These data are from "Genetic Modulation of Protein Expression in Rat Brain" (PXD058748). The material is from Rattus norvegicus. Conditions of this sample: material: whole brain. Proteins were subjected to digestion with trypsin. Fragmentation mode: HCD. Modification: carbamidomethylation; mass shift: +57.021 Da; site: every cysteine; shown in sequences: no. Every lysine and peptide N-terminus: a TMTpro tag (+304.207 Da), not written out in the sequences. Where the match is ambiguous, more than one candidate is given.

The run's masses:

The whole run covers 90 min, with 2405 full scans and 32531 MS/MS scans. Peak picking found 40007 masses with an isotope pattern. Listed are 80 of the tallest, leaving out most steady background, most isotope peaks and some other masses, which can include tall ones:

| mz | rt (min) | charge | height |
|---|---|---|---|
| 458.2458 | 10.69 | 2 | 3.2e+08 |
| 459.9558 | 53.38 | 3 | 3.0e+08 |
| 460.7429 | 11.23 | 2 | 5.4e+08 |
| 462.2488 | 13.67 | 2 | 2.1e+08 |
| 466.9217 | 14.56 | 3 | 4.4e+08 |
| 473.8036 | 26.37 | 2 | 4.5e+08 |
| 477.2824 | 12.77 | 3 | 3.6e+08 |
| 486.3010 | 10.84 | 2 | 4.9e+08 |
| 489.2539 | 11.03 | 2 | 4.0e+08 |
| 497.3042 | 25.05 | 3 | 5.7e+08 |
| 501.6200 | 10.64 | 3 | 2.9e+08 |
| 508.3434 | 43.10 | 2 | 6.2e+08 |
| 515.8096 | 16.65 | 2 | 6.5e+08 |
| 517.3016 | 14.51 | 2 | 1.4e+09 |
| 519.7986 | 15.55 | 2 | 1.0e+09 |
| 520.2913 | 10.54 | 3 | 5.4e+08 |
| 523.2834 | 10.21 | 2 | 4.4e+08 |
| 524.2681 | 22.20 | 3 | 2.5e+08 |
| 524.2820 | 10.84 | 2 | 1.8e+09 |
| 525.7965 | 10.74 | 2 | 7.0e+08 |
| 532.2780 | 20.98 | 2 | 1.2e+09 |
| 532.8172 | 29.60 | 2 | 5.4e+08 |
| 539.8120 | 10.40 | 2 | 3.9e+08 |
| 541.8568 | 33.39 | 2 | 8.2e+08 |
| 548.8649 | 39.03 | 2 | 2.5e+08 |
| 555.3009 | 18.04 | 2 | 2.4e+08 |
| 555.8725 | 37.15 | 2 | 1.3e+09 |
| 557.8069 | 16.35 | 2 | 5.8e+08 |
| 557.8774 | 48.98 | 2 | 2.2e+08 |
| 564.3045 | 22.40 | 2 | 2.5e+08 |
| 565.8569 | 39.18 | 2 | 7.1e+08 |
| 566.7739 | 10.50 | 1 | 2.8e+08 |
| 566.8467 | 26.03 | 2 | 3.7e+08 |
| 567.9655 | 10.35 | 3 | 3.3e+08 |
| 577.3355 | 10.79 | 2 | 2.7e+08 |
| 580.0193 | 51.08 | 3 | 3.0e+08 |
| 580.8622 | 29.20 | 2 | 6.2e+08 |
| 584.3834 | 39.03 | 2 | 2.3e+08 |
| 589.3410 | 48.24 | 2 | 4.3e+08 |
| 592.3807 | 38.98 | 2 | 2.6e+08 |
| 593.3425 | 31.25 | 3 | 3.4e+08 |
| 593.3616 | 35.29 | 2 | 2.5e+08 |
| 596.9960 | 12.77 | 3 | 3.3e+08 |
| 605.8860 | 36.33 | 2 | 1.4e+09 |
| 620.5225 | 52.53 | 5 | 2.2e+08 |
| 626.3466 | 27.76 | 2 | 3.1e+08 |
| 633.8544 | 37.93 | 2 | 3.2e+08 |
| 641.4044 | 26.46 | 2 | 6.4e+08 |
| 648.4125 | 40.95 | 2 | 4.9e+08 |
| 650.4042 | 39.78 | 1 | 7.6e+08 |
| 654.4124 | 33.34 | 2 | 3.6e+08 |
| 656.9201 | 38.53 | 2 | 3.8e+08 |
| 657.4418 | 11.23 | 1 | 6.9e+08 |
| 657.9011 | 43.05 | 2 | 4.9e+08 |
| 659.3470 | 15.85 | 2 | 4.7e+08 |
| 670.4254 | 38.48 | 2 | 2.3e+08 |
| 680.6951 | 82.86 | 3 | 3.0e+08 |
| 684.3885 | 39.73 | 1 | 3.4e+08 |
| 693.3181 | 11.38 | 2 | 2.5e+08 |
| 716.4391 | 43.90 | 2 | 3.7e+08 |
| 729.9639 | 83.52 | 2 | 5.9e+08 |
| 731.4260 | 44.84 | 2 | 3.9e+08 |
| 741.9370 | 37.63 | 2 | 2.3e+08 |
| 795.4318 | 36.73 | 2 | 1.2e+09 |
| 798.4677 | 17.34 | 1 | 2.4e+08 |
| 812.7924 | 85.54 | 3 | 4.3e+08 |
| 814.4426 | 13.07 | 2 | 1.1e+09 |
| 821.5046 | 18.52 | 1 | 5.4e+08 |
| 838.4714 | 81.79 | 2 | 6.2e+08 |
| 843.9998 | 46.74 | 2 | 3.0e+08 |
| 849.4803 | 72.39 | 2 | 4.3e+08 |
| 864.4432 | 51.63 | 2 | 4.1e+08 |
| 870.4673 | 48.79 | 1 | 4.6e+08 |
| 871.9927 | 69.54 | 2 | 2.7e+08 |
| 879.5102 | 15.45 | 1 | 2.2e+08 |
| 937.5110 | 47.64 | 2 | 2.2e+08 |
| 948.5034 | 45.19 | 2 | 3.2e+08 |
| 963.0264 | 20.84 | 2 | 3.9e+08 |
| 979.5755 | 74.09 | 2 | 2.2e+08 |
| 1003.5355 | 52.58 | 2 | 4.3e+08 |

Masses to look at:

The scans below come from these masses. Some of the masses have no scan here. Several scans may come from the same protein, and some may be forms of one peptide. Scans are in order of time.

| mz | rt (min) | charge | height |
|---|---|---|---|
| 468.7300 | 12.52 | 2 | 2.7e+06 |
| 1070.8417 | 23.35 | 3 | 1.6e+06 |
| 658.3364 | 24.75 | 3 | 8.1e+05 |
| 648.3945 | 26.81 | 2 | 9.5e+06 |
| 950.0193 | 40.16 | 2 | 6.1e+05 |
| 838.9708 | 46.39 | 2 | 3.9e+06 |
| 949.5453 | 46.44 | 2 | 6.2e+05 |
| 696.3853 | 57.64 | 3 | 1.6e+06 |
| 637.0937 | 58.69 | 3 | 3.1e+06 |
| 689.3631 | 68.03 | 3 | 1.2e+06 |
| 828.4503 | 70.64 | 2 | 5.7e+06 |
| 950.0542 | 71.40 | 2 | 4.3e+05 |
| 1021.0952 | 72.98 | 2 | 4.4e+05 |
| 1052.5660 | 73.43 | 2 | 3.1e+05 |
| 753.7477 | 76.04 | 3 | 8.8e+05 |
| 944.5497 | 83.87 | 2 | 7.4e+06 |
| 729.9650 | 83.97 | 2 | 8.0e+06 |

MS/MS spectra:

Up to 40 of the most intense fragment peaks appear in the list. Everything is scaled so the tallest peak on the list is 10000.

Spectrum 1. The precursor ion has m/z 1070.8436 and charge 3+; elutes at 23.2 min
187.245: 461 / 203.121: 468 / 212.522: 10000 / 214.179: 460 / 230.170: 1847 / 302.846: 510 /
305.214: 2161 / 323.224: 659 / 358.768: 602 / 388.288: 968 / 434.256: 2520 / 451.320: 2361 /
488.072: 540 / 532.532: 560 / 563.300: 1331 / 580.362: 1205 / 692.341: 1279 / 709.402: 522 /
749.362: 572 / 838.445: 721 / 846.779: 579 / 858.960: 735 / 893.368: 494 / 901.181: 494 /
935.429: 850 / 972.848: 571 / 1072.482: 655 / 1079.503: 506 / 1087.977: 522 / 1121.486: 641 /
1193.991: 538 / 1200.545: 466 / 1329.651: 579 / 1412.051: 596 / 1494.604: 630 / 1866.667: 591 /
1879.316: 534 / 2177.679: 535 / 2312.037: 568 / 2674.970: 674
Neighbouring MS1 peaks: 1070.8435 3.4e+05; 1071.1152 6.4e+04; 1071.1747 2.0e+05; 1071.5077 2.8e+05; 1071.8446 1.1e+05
Explained peaks: 451.320 (y1); 580.362 (y2); 709.402 (y3); 838.445 (y4); 858.960 (y9²⁺); 434.256 (b1); 563.300 (b2); 692.341 (b3); 749.362 (b4); 935.429 (b6); 1121.486 (b8); 1494.604 (b11); 305.214 (intact tag)
ID: EEEGGEGEEEDTKESEEEEK
Certainty: 0.99
Protein: Neurofilament light polypeptide (Nefl, P19527)

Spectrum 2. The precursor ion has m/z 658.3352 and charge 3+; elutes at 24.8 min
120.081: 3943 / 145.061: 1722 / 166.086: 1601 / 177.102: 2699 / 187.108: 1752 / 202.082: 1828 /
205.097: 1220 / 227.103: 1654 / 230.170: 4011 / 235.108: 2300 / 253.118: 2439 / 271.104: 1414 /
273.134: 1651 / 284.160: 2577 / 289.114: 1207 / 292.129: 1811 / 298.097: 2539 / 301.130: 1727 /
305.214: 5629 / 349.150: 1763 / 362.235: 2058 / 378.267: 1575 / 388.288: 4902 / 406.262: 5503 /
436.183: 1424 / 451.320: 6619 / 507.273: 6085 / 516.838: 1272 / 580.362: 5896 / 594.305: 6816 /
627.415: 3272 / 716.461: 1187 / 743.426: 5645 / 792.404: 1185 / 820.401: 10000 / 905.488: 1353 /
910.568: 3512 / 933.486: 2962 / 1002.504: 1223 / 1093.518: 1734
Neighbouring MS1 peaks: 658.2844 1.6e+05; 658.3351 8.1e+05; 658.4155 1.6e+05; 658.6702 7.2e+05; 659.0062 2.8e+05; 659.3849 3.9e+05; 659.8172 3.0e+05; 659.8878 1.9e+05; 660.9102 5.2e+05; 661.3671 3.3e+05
Explained peaks: 451.320 (y1); 580.362 (y2); 743.426 (y3); 507.273 (b2); 594.305 (b3); 820.401 (b5); 933.486 (b6); 1093.518 (b7); 792.404 (a5); 905.488 (a6); 305.214 (intact tag)
ID: SDSPEICHYEK
Certainty: 0.99
Protein: Repulsive guidance molecule BMP co-receptor a (Rgma, D4A188)

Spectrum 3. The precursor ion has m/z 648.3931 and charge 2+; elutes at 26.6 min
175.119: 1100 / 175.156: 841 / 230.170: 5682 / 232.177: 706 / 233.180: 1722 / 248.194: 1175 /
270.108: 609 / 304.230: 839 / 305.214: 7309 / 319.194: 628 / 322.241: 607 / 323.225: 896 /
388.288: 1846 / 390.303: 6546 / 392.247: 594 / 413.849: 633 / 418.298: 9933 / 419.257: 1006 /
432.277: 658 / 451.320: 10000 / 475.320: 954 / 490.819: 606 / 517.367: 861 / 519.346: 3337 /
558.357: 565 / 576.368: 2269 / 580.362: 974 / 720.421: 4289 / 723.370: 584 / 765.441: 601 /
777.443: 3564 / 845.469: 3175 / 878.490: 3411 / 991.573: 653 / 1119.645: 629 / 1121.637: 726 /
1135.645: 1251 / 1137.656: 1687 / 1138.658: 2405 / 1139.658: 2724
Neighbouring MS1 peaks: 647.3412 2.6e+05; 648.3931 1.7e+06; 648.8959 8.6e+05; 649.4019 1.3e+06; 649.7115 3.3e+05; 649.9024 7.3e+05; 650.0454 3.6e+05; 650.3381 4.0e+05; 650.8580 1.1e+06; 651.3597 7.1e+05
Explained peaks: 451.320 (y1); 720.421 (y4); 777.443 (y5); 878.490 (y6); 418.298 (b1); 519.346 (b2); 576.368 (b3); 845.469 (b6); 558.357 (b3-H2O); 390.303 (a1); 270.108 (internal PGD); 305.214 (intact tag)
ID: LTGPGDK
Certainty: 0.90
Protein: Liprin-alpha-3 (Ppfia3, Q91Z79)

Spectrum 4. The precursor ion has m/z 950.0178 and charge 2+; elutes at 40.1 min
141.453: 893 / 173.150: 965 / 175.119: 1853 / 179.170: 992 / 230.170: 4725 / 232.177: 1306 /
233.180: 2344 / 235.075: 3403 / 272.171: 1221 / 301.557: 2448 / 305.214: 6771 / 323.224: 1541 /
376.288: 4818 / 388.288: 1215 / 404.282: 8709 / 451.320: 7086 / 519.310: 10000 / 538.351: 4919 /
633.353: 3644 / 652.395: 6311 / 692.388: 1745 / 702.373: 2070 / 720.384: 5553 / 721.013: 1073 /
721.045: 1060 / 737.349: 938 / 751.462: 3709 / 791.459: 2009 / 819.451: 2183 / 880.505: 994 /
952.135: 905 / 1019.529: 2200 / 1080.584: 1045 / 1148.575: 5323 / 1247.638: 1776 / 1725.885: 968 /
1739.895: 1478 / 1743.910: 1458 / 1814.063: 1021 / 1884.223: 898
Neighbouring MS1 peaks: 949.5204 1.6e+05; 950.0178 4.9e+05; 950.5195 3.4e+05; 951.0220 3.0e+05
Explained peaks: 451.320 (y1); 538.351 (y2); 652.395 (y3); 751.462 (y4); 880.505 (y5); 1080.584 (y7); 404.282 (b1); 519.310 (b2); 633.353 (b3); 720.384 (b4); 819.451 (b5); 1019.529 (b7); 1148.575 (b8); 1247.638 (b9); 702.373 (b4-H2O); 376.288 (a1); 692.388 (a4); 791.459 (a5); 305.214 (intact tag)
ID: VDNSVEAEVNSK
Certainty: 0.99
Protein: G-protein coupled receptor-associated sorting protein 1 (Gprasp1, Q920R4)

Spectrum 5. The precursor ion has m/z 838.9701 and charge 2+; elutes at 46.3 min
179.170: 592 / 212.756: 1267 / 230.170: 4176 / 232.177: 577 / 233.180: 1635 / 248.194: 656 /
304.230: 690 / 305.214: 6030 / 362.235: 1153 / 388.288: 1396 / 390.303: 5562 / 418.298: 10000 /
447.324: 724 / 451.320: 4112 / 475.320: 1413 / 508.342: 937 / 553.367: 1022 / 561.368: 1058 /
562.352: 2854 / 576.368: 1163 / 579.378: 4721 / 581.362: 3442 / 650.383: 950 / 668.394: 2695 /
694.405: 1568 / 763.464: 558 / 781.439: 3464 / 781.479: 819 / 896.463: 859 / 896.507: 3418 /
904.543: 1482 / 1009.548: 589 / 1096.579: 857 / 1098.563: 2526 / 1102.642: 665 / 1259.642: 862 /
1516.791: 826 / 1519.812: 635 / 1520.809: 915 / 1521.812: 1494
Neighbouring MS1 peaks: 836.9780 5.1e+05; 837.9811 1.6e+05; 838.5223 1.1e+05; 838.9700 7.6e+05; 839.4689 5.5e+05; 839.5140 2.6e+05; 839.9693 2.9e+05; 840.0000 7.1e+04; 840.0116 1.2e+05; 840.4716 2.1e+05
Explained peaks: 451.320 (y1); 579.378 (y2); 694.405 (y3); 781.439 (y4); 896.463 (y5); 1009.548 (y6); 1096.579 (y7); 1259.642 (y8); 418.298 (b1); 581.362 (b2); 668.394 (b3); 781.479 (b4); 896.507 (b5); 1098.563 (b7); 561.368 (y2-H2O); 562.352 (y2-NH3); 650.383 (b3-H2O); 763.464 (b4-H2O); 390.303 (a1); 553.367 (a2); 305.214 (intact tag)
ID: LYSLDSDQK
Certainty: 0.99
Protein: AP-3 complex subunit beta (Ap3b2, A0ABK0LE23)

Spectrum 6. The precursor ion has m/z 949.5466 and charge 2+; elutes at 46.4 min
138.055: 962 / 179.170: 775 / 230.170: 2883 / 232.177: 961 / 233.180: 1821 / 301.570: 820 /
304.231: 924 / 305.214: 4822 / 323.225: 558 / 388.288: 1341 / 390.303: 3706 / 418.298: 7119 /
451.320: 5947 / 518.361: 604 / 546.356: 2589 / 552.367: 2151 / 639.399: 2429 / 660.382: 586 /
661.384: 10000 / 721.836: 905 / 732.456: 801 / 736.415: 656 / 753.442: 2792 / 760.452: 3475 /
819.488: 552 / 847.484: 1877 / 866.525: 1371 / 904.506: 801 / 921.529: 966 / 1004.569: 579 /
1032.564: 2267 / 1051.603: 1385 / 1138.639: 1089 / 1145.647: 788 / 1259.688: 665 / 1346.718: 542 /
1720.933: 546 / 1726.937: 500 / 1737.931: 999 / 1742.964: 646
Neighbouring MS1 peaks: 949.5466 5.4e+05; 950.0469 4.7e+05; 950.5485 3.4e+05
Explained peaks: 451.320 (y1); 552.367 (y2); 639.399 (y3); 753.442 (y4); 866.525 (y5); 1051.603 (y7); 1138.639 (y8); 418.298 (b1); 546.356 (b2); 661.384 (b3); 760.452 (b4); 847.484 (b5); 904.506 (b6); 1032.564 (b7); 1145.647 (b8); 1259.688 (b9); 1346.718 (b10); 736.415 (y4-NH3); 390.303 (a1); 518.361 (a2); 732.456 (a4); 819.488 (a5); 1004.569 (a7); 305.214 (intact tag)
ID: LQDVSGQLNSTK
Certainty: 0.99
Protein: Bromodomain-containing protein 2 (Brd2, Q6MGA9)

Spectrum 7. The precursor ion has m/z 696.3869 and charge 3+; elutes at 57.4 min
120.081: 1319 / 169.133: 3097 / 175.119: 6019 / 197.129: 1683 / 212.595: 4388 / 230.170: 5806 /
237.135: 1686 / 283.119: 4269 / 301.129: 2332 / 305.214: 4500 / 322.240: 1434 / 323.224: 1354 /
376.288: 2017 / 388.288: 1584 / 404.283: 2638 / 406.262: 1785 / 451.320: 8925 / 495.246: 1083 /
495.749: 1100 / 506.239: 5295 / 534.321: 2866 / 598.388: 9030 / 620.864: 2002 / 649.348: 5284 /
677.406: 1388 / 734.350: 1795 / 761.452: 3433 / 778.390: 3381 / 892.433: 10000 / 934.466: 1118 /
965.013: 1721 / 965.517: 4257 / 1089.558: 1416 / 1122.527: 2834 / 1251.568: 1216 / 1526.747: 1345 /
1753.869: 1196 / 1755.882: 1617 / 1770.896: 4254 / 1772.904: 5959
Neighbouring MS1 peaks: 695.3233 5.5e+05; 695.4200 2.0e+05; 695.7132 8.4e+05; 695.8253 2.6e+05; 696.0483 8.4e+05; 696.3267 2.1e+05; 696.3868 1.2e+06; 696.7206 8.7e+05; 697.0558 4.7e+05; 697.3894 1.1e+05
Explained peaks: 175.119 (y1); 506.239 (y4); 734.350 (y6); 934.466 (y8); 1122.527 (y10); 1251.568 (y11); 404.283 (b1); 620.864 (b6²⁺); 677.406 (b7²⁺); 376.288 (a1); 305.214 (intact tag)
ID: VKEGMSIVEAMER
Certainty: 0.99
Protein: Peptidyl-prolyl cis-trans isomerase A (Ppia, P10111)

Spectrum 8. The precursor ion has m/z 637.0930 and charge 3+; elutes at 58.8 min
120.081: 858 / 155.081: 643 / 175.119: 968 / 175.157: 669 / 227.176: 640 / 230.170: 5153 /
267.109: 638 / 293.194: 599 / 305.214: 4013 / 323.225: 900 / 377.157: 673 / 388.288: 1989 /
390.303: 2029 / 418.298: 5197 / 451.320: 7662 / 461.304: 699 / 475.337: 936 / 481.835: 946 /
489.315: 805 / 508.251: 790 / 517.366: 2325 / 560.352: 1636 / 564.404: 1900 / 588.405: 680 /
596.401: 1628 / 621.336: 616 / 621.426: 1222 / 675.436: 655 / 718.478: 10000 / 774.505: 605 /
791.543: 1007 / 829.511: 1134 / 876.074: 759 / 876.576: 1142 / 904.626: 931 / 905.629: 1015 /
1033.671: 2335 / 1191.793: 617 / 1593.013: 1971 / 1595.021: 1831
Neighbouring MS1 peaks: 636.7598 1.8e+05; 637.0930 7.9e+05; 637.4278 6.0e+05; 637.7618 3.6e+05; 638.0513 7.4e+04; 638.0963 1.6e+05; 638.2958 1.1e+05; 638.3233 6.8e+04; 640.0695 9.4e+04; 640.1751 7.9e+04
Explained peaks: 451.320 (y1); 564.404 (y2); 621.426 (y3); 718.478 (y4); 418.298 (b1); 517.366 (b2); 475.337 (b3²⁺); 1191.793 (b5); 596.401 (b5²⁺); 829.511 (y5-H2O); 390.303 (a1); 155.081 (internal PG); 675.436 (internal KLE); 774.505 (internal VKLE); 305.214 (intact tag)
ID: LVKLEPGLK
Certainty: 0.99
Protein: Hydroxyacylglutathione hydrolase, mitochondrial (Hagh, A6HCX7)

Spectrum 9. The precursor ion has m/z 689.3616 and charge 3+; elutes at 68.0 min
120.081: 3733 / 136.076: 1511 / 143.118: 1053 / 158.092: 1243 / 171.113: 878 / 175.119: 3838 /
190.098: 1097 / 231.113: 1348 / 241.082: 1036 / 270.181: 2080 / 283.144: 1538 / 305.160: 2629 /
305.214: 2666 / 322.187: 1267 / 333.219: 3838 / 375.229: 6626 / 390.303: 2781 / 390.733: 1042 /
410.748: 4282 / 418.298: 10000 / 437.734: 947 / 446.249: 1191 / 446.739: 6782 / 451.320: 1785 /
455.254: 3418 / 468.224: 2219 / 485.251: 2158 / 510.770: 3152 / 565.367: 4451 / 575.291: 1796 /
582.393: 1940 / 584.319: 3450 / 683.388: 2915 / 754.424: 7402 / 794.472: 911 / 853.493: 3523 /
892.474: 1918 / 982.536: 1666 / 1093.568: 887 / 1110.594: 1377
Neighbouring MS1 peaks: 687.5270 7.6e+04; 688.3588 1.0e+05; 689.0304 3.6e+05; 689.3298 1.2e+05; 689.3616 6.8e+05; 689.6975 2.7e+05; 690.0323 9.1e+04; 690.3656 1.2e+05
Explained peaks: 175.119 (y1); 322.187 (y2); 485.251 (y3); 584.319 (y4); 683.388 (y5); 754.424 (y6); 853.493 (y7); 982.536 (y8); 1110.594 (y9); 418.298 (b1); 565.367 (b2); 158.092 (y1-NH3); 305.160 (y2-NH3); 468.224 (y3-NH3); 1093.568 (y9-NH3); 892.474 (b5-CH4SO); 390.303 (a1); 143.118 (internal VA-CO); 171.113 (internal VA); 270.181 (internal VAV); 120.081 (immonium F); 136.076 (immonium Y); 305.214 (intact tag)
ID: LFM(ox)EDQEVAVVYFR
Certainty: 0.90
Protein: Glutathione synthetase (Gss, P46413)

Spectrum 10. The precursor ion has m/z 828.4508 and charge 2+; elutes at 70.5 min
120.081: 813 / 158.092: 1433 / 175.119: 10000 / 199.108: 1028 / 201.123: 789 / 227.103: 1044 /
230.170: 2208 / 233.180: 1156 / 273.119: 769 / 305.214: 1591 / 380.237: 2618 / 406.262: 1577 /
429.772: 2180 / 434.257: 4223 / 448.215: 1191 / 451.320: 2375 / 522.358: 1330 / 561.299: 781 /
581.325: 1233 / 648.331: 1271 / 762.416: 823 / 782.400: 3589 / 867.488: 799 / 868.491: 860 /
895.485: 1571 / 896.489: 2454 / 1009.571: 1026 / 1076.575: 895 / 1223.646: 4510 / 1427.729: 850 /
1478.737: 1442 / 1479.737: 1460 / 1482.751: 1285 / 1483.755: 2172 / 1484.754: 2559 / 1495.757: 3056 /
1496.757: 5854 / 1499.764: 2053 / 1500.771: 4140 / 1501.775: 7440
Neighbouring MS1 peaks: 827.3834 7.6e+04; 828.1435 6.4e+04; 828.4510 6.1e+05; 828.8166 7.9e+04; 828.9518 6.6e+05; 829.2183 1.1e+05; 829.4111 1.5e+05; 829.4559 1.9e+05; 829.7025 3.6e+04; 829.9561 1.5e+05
Explained peaks: 175.119 (y1); 448.215 (y4); 561.299 (y5); 648.331 (y6); 434.257 (b1); 581.325 (b2); 782.400 (b4); 895.485 (b5); 158.092 (y1-NH3); 273.119 (y2-NH3); 406.262 (a1); 867.488 (a5); 120.081 (immonium F); 305.214 (intact tag); 868.491 (a5 M+1)
ID: EFSNLISLGTDR
Certainty: 0.99
Protein: Liprin-alpha-3 (Ppfia3, Q91Z79)

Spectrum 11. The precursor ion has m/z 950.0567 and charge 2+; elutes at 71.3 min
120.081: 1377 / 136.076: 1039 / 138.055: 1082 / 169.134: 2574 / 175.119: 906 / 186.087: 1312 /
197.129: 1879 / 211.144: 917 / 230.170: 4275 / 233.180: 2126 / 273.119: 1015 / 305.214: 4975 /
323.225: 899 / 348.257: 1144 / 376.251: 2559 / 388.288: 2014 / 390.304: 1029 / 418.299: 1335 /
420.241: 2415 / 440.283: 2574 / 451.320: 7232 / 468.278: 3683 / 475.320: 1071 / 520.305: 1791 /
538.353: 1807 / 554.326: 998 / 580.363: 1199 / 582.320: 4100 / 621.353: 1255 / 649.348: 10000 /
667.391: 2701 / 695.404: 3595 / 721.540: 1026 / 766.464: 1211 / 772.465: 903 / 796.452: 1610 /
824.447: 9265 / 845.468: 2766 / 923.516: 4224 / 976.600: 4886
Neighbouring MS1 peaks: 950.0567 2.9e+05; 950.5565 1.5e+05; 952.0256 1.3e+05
Explained peaks: 451.320 (y1); 580.363 (y2); 667.391 (y3); 766.464 (y4); 976.600 (y6); 468.278 (b1); 582.320 (b2); 695.404 (b3); 824.447 (b4); 923.516 (b5); 554.326 (a2); 796.452 (a4); 169.134 (internal VP-CO); 197.129 (internal VP); 211.144 (internal PL); 136.076 (immonium Y); 305.214 (intact tag)
ID: YNLEVPLVSEK
Certainty: 0.99
Protein: High affinity immunoglobulin gamma Fc receptor I (Fcgr1a, A0A0B4J2J0)

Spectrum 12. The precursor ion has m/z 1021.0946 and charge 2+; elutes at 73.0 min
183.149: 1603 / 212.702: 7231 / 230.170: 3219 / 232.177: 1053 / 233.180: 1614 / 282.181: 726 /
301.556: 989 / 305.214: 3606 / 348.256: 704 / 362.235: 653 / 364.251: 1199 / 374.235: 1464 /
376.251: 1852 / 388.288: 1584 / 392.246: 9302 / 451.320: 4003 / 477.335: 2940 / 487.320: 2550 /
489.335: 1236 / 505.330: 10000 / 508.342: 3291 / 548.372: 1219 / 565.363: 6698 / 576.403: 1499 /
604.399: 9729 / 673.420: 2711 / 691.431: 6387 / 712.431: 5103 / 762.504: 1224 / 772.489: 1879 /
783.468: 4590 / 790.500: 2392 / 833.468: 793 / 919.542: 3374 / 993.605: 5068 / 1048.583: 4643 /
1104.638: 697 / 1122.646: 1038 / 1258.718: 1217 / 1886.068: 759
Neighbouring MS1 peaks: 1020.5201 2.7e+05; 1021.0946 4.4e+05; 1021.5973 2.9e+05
Explained peaks: 451.320 (y1); 508.342 (y2); 565.363 (y3); 712.431 (y4); 783.468 (y5); 993.605 (y7); 1122.646 (y8); 392.246 (b1); 505.330 (b2); 604.399 (b3); 691.431 (b4); 790.500 (b5); 919.542 (b6); 1048.583 (b7); 1258.718 (b9); 1104.638 (y8-H2O); 487.320 (b2-H2O); 673.420 (b4-H2O); 772.489 (b5-H2O); 364.251 (a1); 477.335 (a2); 576.403 (a3); 762.504 (a5); 282.181 (internal PIA); 305.214 (intact tag)
ID: SLVSVEEPIAFGGK
Certainty: 0.99
Protein: Death-associated protein kinase 1 (Dapk1, A0A0G2K5V8)

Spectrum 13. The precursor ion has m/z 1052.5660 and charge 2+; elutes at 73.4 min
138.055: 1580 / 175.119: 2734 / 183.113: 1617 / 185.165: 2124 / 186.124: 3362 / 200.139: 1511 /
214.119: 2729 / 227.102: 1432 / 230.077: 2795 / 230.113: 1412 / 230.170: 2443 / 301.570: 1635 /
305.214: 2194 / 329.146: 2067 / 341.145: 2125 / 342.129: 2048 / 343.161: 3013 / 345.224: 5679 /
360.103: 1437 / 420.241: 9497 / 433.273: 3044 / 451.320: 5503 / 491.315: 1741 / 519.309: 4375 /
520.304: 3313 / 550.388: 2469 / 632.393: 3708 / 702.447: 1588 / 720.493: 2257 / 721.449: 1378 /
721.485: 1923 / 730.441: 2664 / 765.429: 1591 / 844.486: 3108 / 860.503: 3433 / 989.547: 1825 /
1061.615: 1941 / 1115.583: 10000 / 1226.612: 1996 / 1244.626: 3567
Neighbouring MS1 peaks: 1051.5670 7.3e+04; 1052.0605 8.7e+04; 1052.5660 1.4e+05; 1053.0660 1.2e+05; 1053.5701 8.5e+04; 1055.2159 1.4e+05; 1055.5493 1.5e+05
Explained peaks: 175.119 (y1); 345.224 (y3); 1115.583 (y10); 1244.626 (y11); 420.241 (b1); 519.309 (b2); 632.393 (b3); 860.503 (b5); 989.547 (b6); 1226.612 (y11-H2O); 491.315 (a2); 227.102 (internal EP); 342.129 (internal DEP); 305.214 (intact tag)
ID: DVLLDEPPQGLYDAVR
Certainty: 0.90
Protein: Vesicular acetylcholine transporter (Slc18a3, Q62666)

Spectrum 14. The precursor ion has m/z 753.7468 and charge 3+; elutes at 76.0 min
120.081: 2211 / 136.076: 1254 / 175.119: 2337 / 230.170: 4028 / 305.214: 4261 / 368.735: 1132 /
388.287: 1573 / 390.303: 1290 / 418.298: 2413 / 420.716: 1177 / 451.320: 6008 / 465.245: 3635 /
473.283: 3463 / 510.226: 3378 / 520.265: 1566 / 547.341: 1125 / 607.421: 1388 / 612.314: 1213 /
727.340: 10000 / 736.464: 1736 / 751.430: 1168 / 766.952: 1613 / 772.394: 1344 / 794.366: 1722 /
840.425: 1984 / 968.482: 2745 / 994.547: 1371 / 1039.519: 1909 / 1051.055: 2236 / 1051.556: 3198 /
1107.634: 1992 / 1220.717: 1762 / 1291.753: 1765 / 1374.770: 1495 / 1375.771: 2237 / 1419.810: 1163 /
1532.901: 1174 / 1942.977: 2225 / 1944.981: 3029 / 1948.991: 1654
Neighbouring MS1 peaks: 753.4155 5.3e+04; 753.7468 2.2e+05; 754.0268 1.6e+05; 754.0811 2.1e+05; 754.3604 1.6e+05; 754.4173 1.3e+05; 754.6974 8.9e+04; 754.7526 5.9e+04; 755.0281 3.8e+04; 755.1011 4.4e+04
Explained peaks: 451.320 (y1); 607.421 (y2); 736.464 (y3); 368.735 (y3²⁺); 994.547 (y5); 1107.634 (y6); 1220.717 (y7); 1291.753 (y8); 1419.810 (y9); 1532.901 (y10); 766.952 (y10²⁺); 465.245 (b1); 612.314 (b2); 727.340 (b3); 840.425 (b4); 968.482 (b5); 1039.519 (b6); 120.081 (immonium F); 305.214 (intact tag)
ID: CFDLQALLEEERK
Certainty: 0.99
Protein: Sarcolemmal membrane-associated protein (Slmap, A0A8I5ZPF2)

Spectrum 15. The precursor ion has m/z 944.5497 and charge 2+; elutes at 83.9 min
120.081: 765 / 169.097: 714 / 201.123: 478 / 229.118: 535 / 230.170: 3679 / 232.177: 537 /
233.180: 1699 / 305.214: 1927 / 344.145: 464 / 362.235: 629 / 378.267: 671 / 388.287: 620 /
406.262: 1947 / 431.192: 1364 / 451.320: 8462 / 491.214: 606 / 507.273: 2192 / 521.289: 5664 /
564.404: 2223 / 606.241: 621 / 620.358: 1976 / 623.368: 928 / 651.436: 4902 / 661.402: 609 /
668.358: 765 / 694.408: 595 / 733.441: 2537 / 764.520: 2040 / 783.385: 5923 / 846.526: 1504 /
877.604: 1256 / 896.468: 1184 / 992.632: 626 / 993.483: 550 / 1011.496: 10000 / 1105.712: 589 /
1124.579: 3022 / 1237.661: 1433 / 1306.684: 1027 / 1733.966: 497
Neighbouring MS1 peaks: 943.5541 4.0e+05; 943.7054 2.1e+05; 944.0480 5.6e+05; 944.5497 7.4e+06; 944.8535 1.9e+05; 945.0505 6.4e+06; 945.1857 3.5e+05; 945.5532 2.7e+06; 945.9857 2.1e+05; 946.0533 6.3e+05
Explained peaks: 451.320 (y1); 564.404 (y2); 651.436 (y3); 764.520 (y4); 877.604 (y5); 992.632 (y6); 1105.712 (y7); 406.262 (b1); 521.289 (b2); 668.358 (b3); 783.385 (b4); 896.468 (b5); 1011.496 (b6); 1124.579 (b7); 1237.661 (b8); 993.483 (b6-H2O); 1306.684 (b9-H2O); 378.267 (a1); 201.123 (internal IS); 229.118 (internal DL); 344.145 (internal DLD); 491.214 (internal DFDL); 120.081 (immonium F); 305.214 (intact tag)
ID: TDFDLDIISLK
Certainty: 0.99
Protein: Glutamate receptor ionotropic, kainate 3 (Grik3, P42264)

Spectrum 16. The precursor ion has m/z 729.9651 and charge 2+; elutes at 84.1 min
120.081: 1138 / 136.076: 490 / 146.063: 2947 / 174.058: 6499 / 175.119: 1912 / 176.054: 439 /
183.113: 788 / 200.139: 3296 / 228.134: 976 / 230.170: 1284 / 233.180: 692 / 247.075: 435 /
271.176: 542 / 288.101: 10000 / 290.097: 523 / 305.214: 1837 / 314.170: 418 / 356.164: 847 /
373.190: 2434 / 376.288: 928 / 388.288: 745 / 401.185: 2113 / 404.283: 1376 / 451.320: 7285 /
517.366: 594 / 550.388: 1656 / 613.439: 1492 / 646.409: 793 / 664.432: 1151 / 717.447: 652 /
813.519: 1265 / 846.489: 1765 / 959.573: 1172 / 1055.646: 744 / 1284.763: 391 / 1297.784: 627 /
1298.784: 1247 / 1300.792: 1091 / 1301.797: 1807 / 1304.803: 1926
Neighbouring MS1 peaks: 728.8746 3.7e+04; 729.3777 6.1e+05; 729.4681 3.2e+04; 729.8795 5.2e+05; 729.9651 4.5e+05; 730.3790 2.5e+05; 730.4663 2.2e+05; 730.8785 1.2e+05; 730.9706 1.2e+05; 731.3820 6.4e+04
Explained peaks: 175.119 (y1); 613.439 (y5); 813.519 (y7); 1055.646 (y9); 404.283 (b1); 517.366 (b2); 646.409 (b3); 717.447 (b4); 846.489 (b5); 959.573 (b6); 271.176 (y2-NH3); 376.288 (a1); 305.214 (intact tag)
ID: VLEAELLVLR
Certainty: 0.99
Protein: Neurofilament light polypeptide (Nefl, P19527)

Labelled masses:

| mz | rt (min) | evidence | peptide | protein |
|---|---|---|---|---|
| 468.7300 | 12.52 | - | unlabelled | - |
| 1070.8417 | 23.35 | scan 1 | EEEGGEGEEEDTKESEEEEK | Nefl |
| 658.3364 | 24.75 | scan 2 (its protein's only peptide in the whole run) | SDSPEICHYEK | Rgma (rests on one peptide) |
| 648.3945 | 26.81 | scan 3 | LTGPGDK | Ppfia3 |
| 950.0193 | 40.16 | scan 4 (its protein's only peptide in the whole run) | VDNSVEAEVNSK | Gprasp1 (rests on one peptide) |
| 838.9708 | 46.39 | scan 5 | LYSLDSDQK | Ap3b2 |
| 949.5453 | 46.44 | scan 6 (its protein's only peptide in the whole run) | LQDVSGQLNSTK | Brd2 (rests on one peptide) |
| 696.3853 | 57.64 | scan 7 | VKEGMSIVEAMER | Ppia |
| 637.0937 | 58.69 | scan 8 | LVKLEPGLK | Hagh |
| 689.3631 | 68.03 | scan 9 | LFM(ox)EDQEVAVVYFR | Gss |
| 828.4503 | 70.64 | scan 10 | EFSNLISLGTDR | Ppfia3 |
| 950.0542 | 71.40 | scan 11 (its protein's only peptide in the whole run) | YNLEVPLVSEK | Fcgr1a (rests on one peptide) |
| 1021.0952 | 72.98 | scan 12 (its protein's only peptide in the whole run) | SLVSVEEPIAFGGK | Dapk1 (rests on one peptide) |
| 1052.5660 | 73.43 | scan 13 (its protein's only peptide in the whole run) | DVLLDEPPQGLYDAVR | Slc18a3 (rests on one peptide) |
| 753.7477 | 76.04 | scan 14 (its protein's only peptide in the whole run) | CFDLQALLEEERK | Slmap (rests on one peptide) |
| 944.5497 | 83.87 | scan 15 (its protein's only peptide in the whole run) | TDFDLDIISLK | Grik3 (rests on one peptide) |
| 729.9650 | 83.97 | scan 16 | VLEAELLVLR | Nefl |

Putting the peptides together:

- Scans 1 and 16: 2 peptides of Neurofilament light polypeptide (Nefl, P19527). These scans cover residues 117-126 and 508-527 of its 542 residues.
- Scans 3 and 10: 2 peptides of Liprin-alpha-3 (Ppfia3, Q91Z79). These scans cover residues 806-812 and 1101-1112 of its 1192 residues.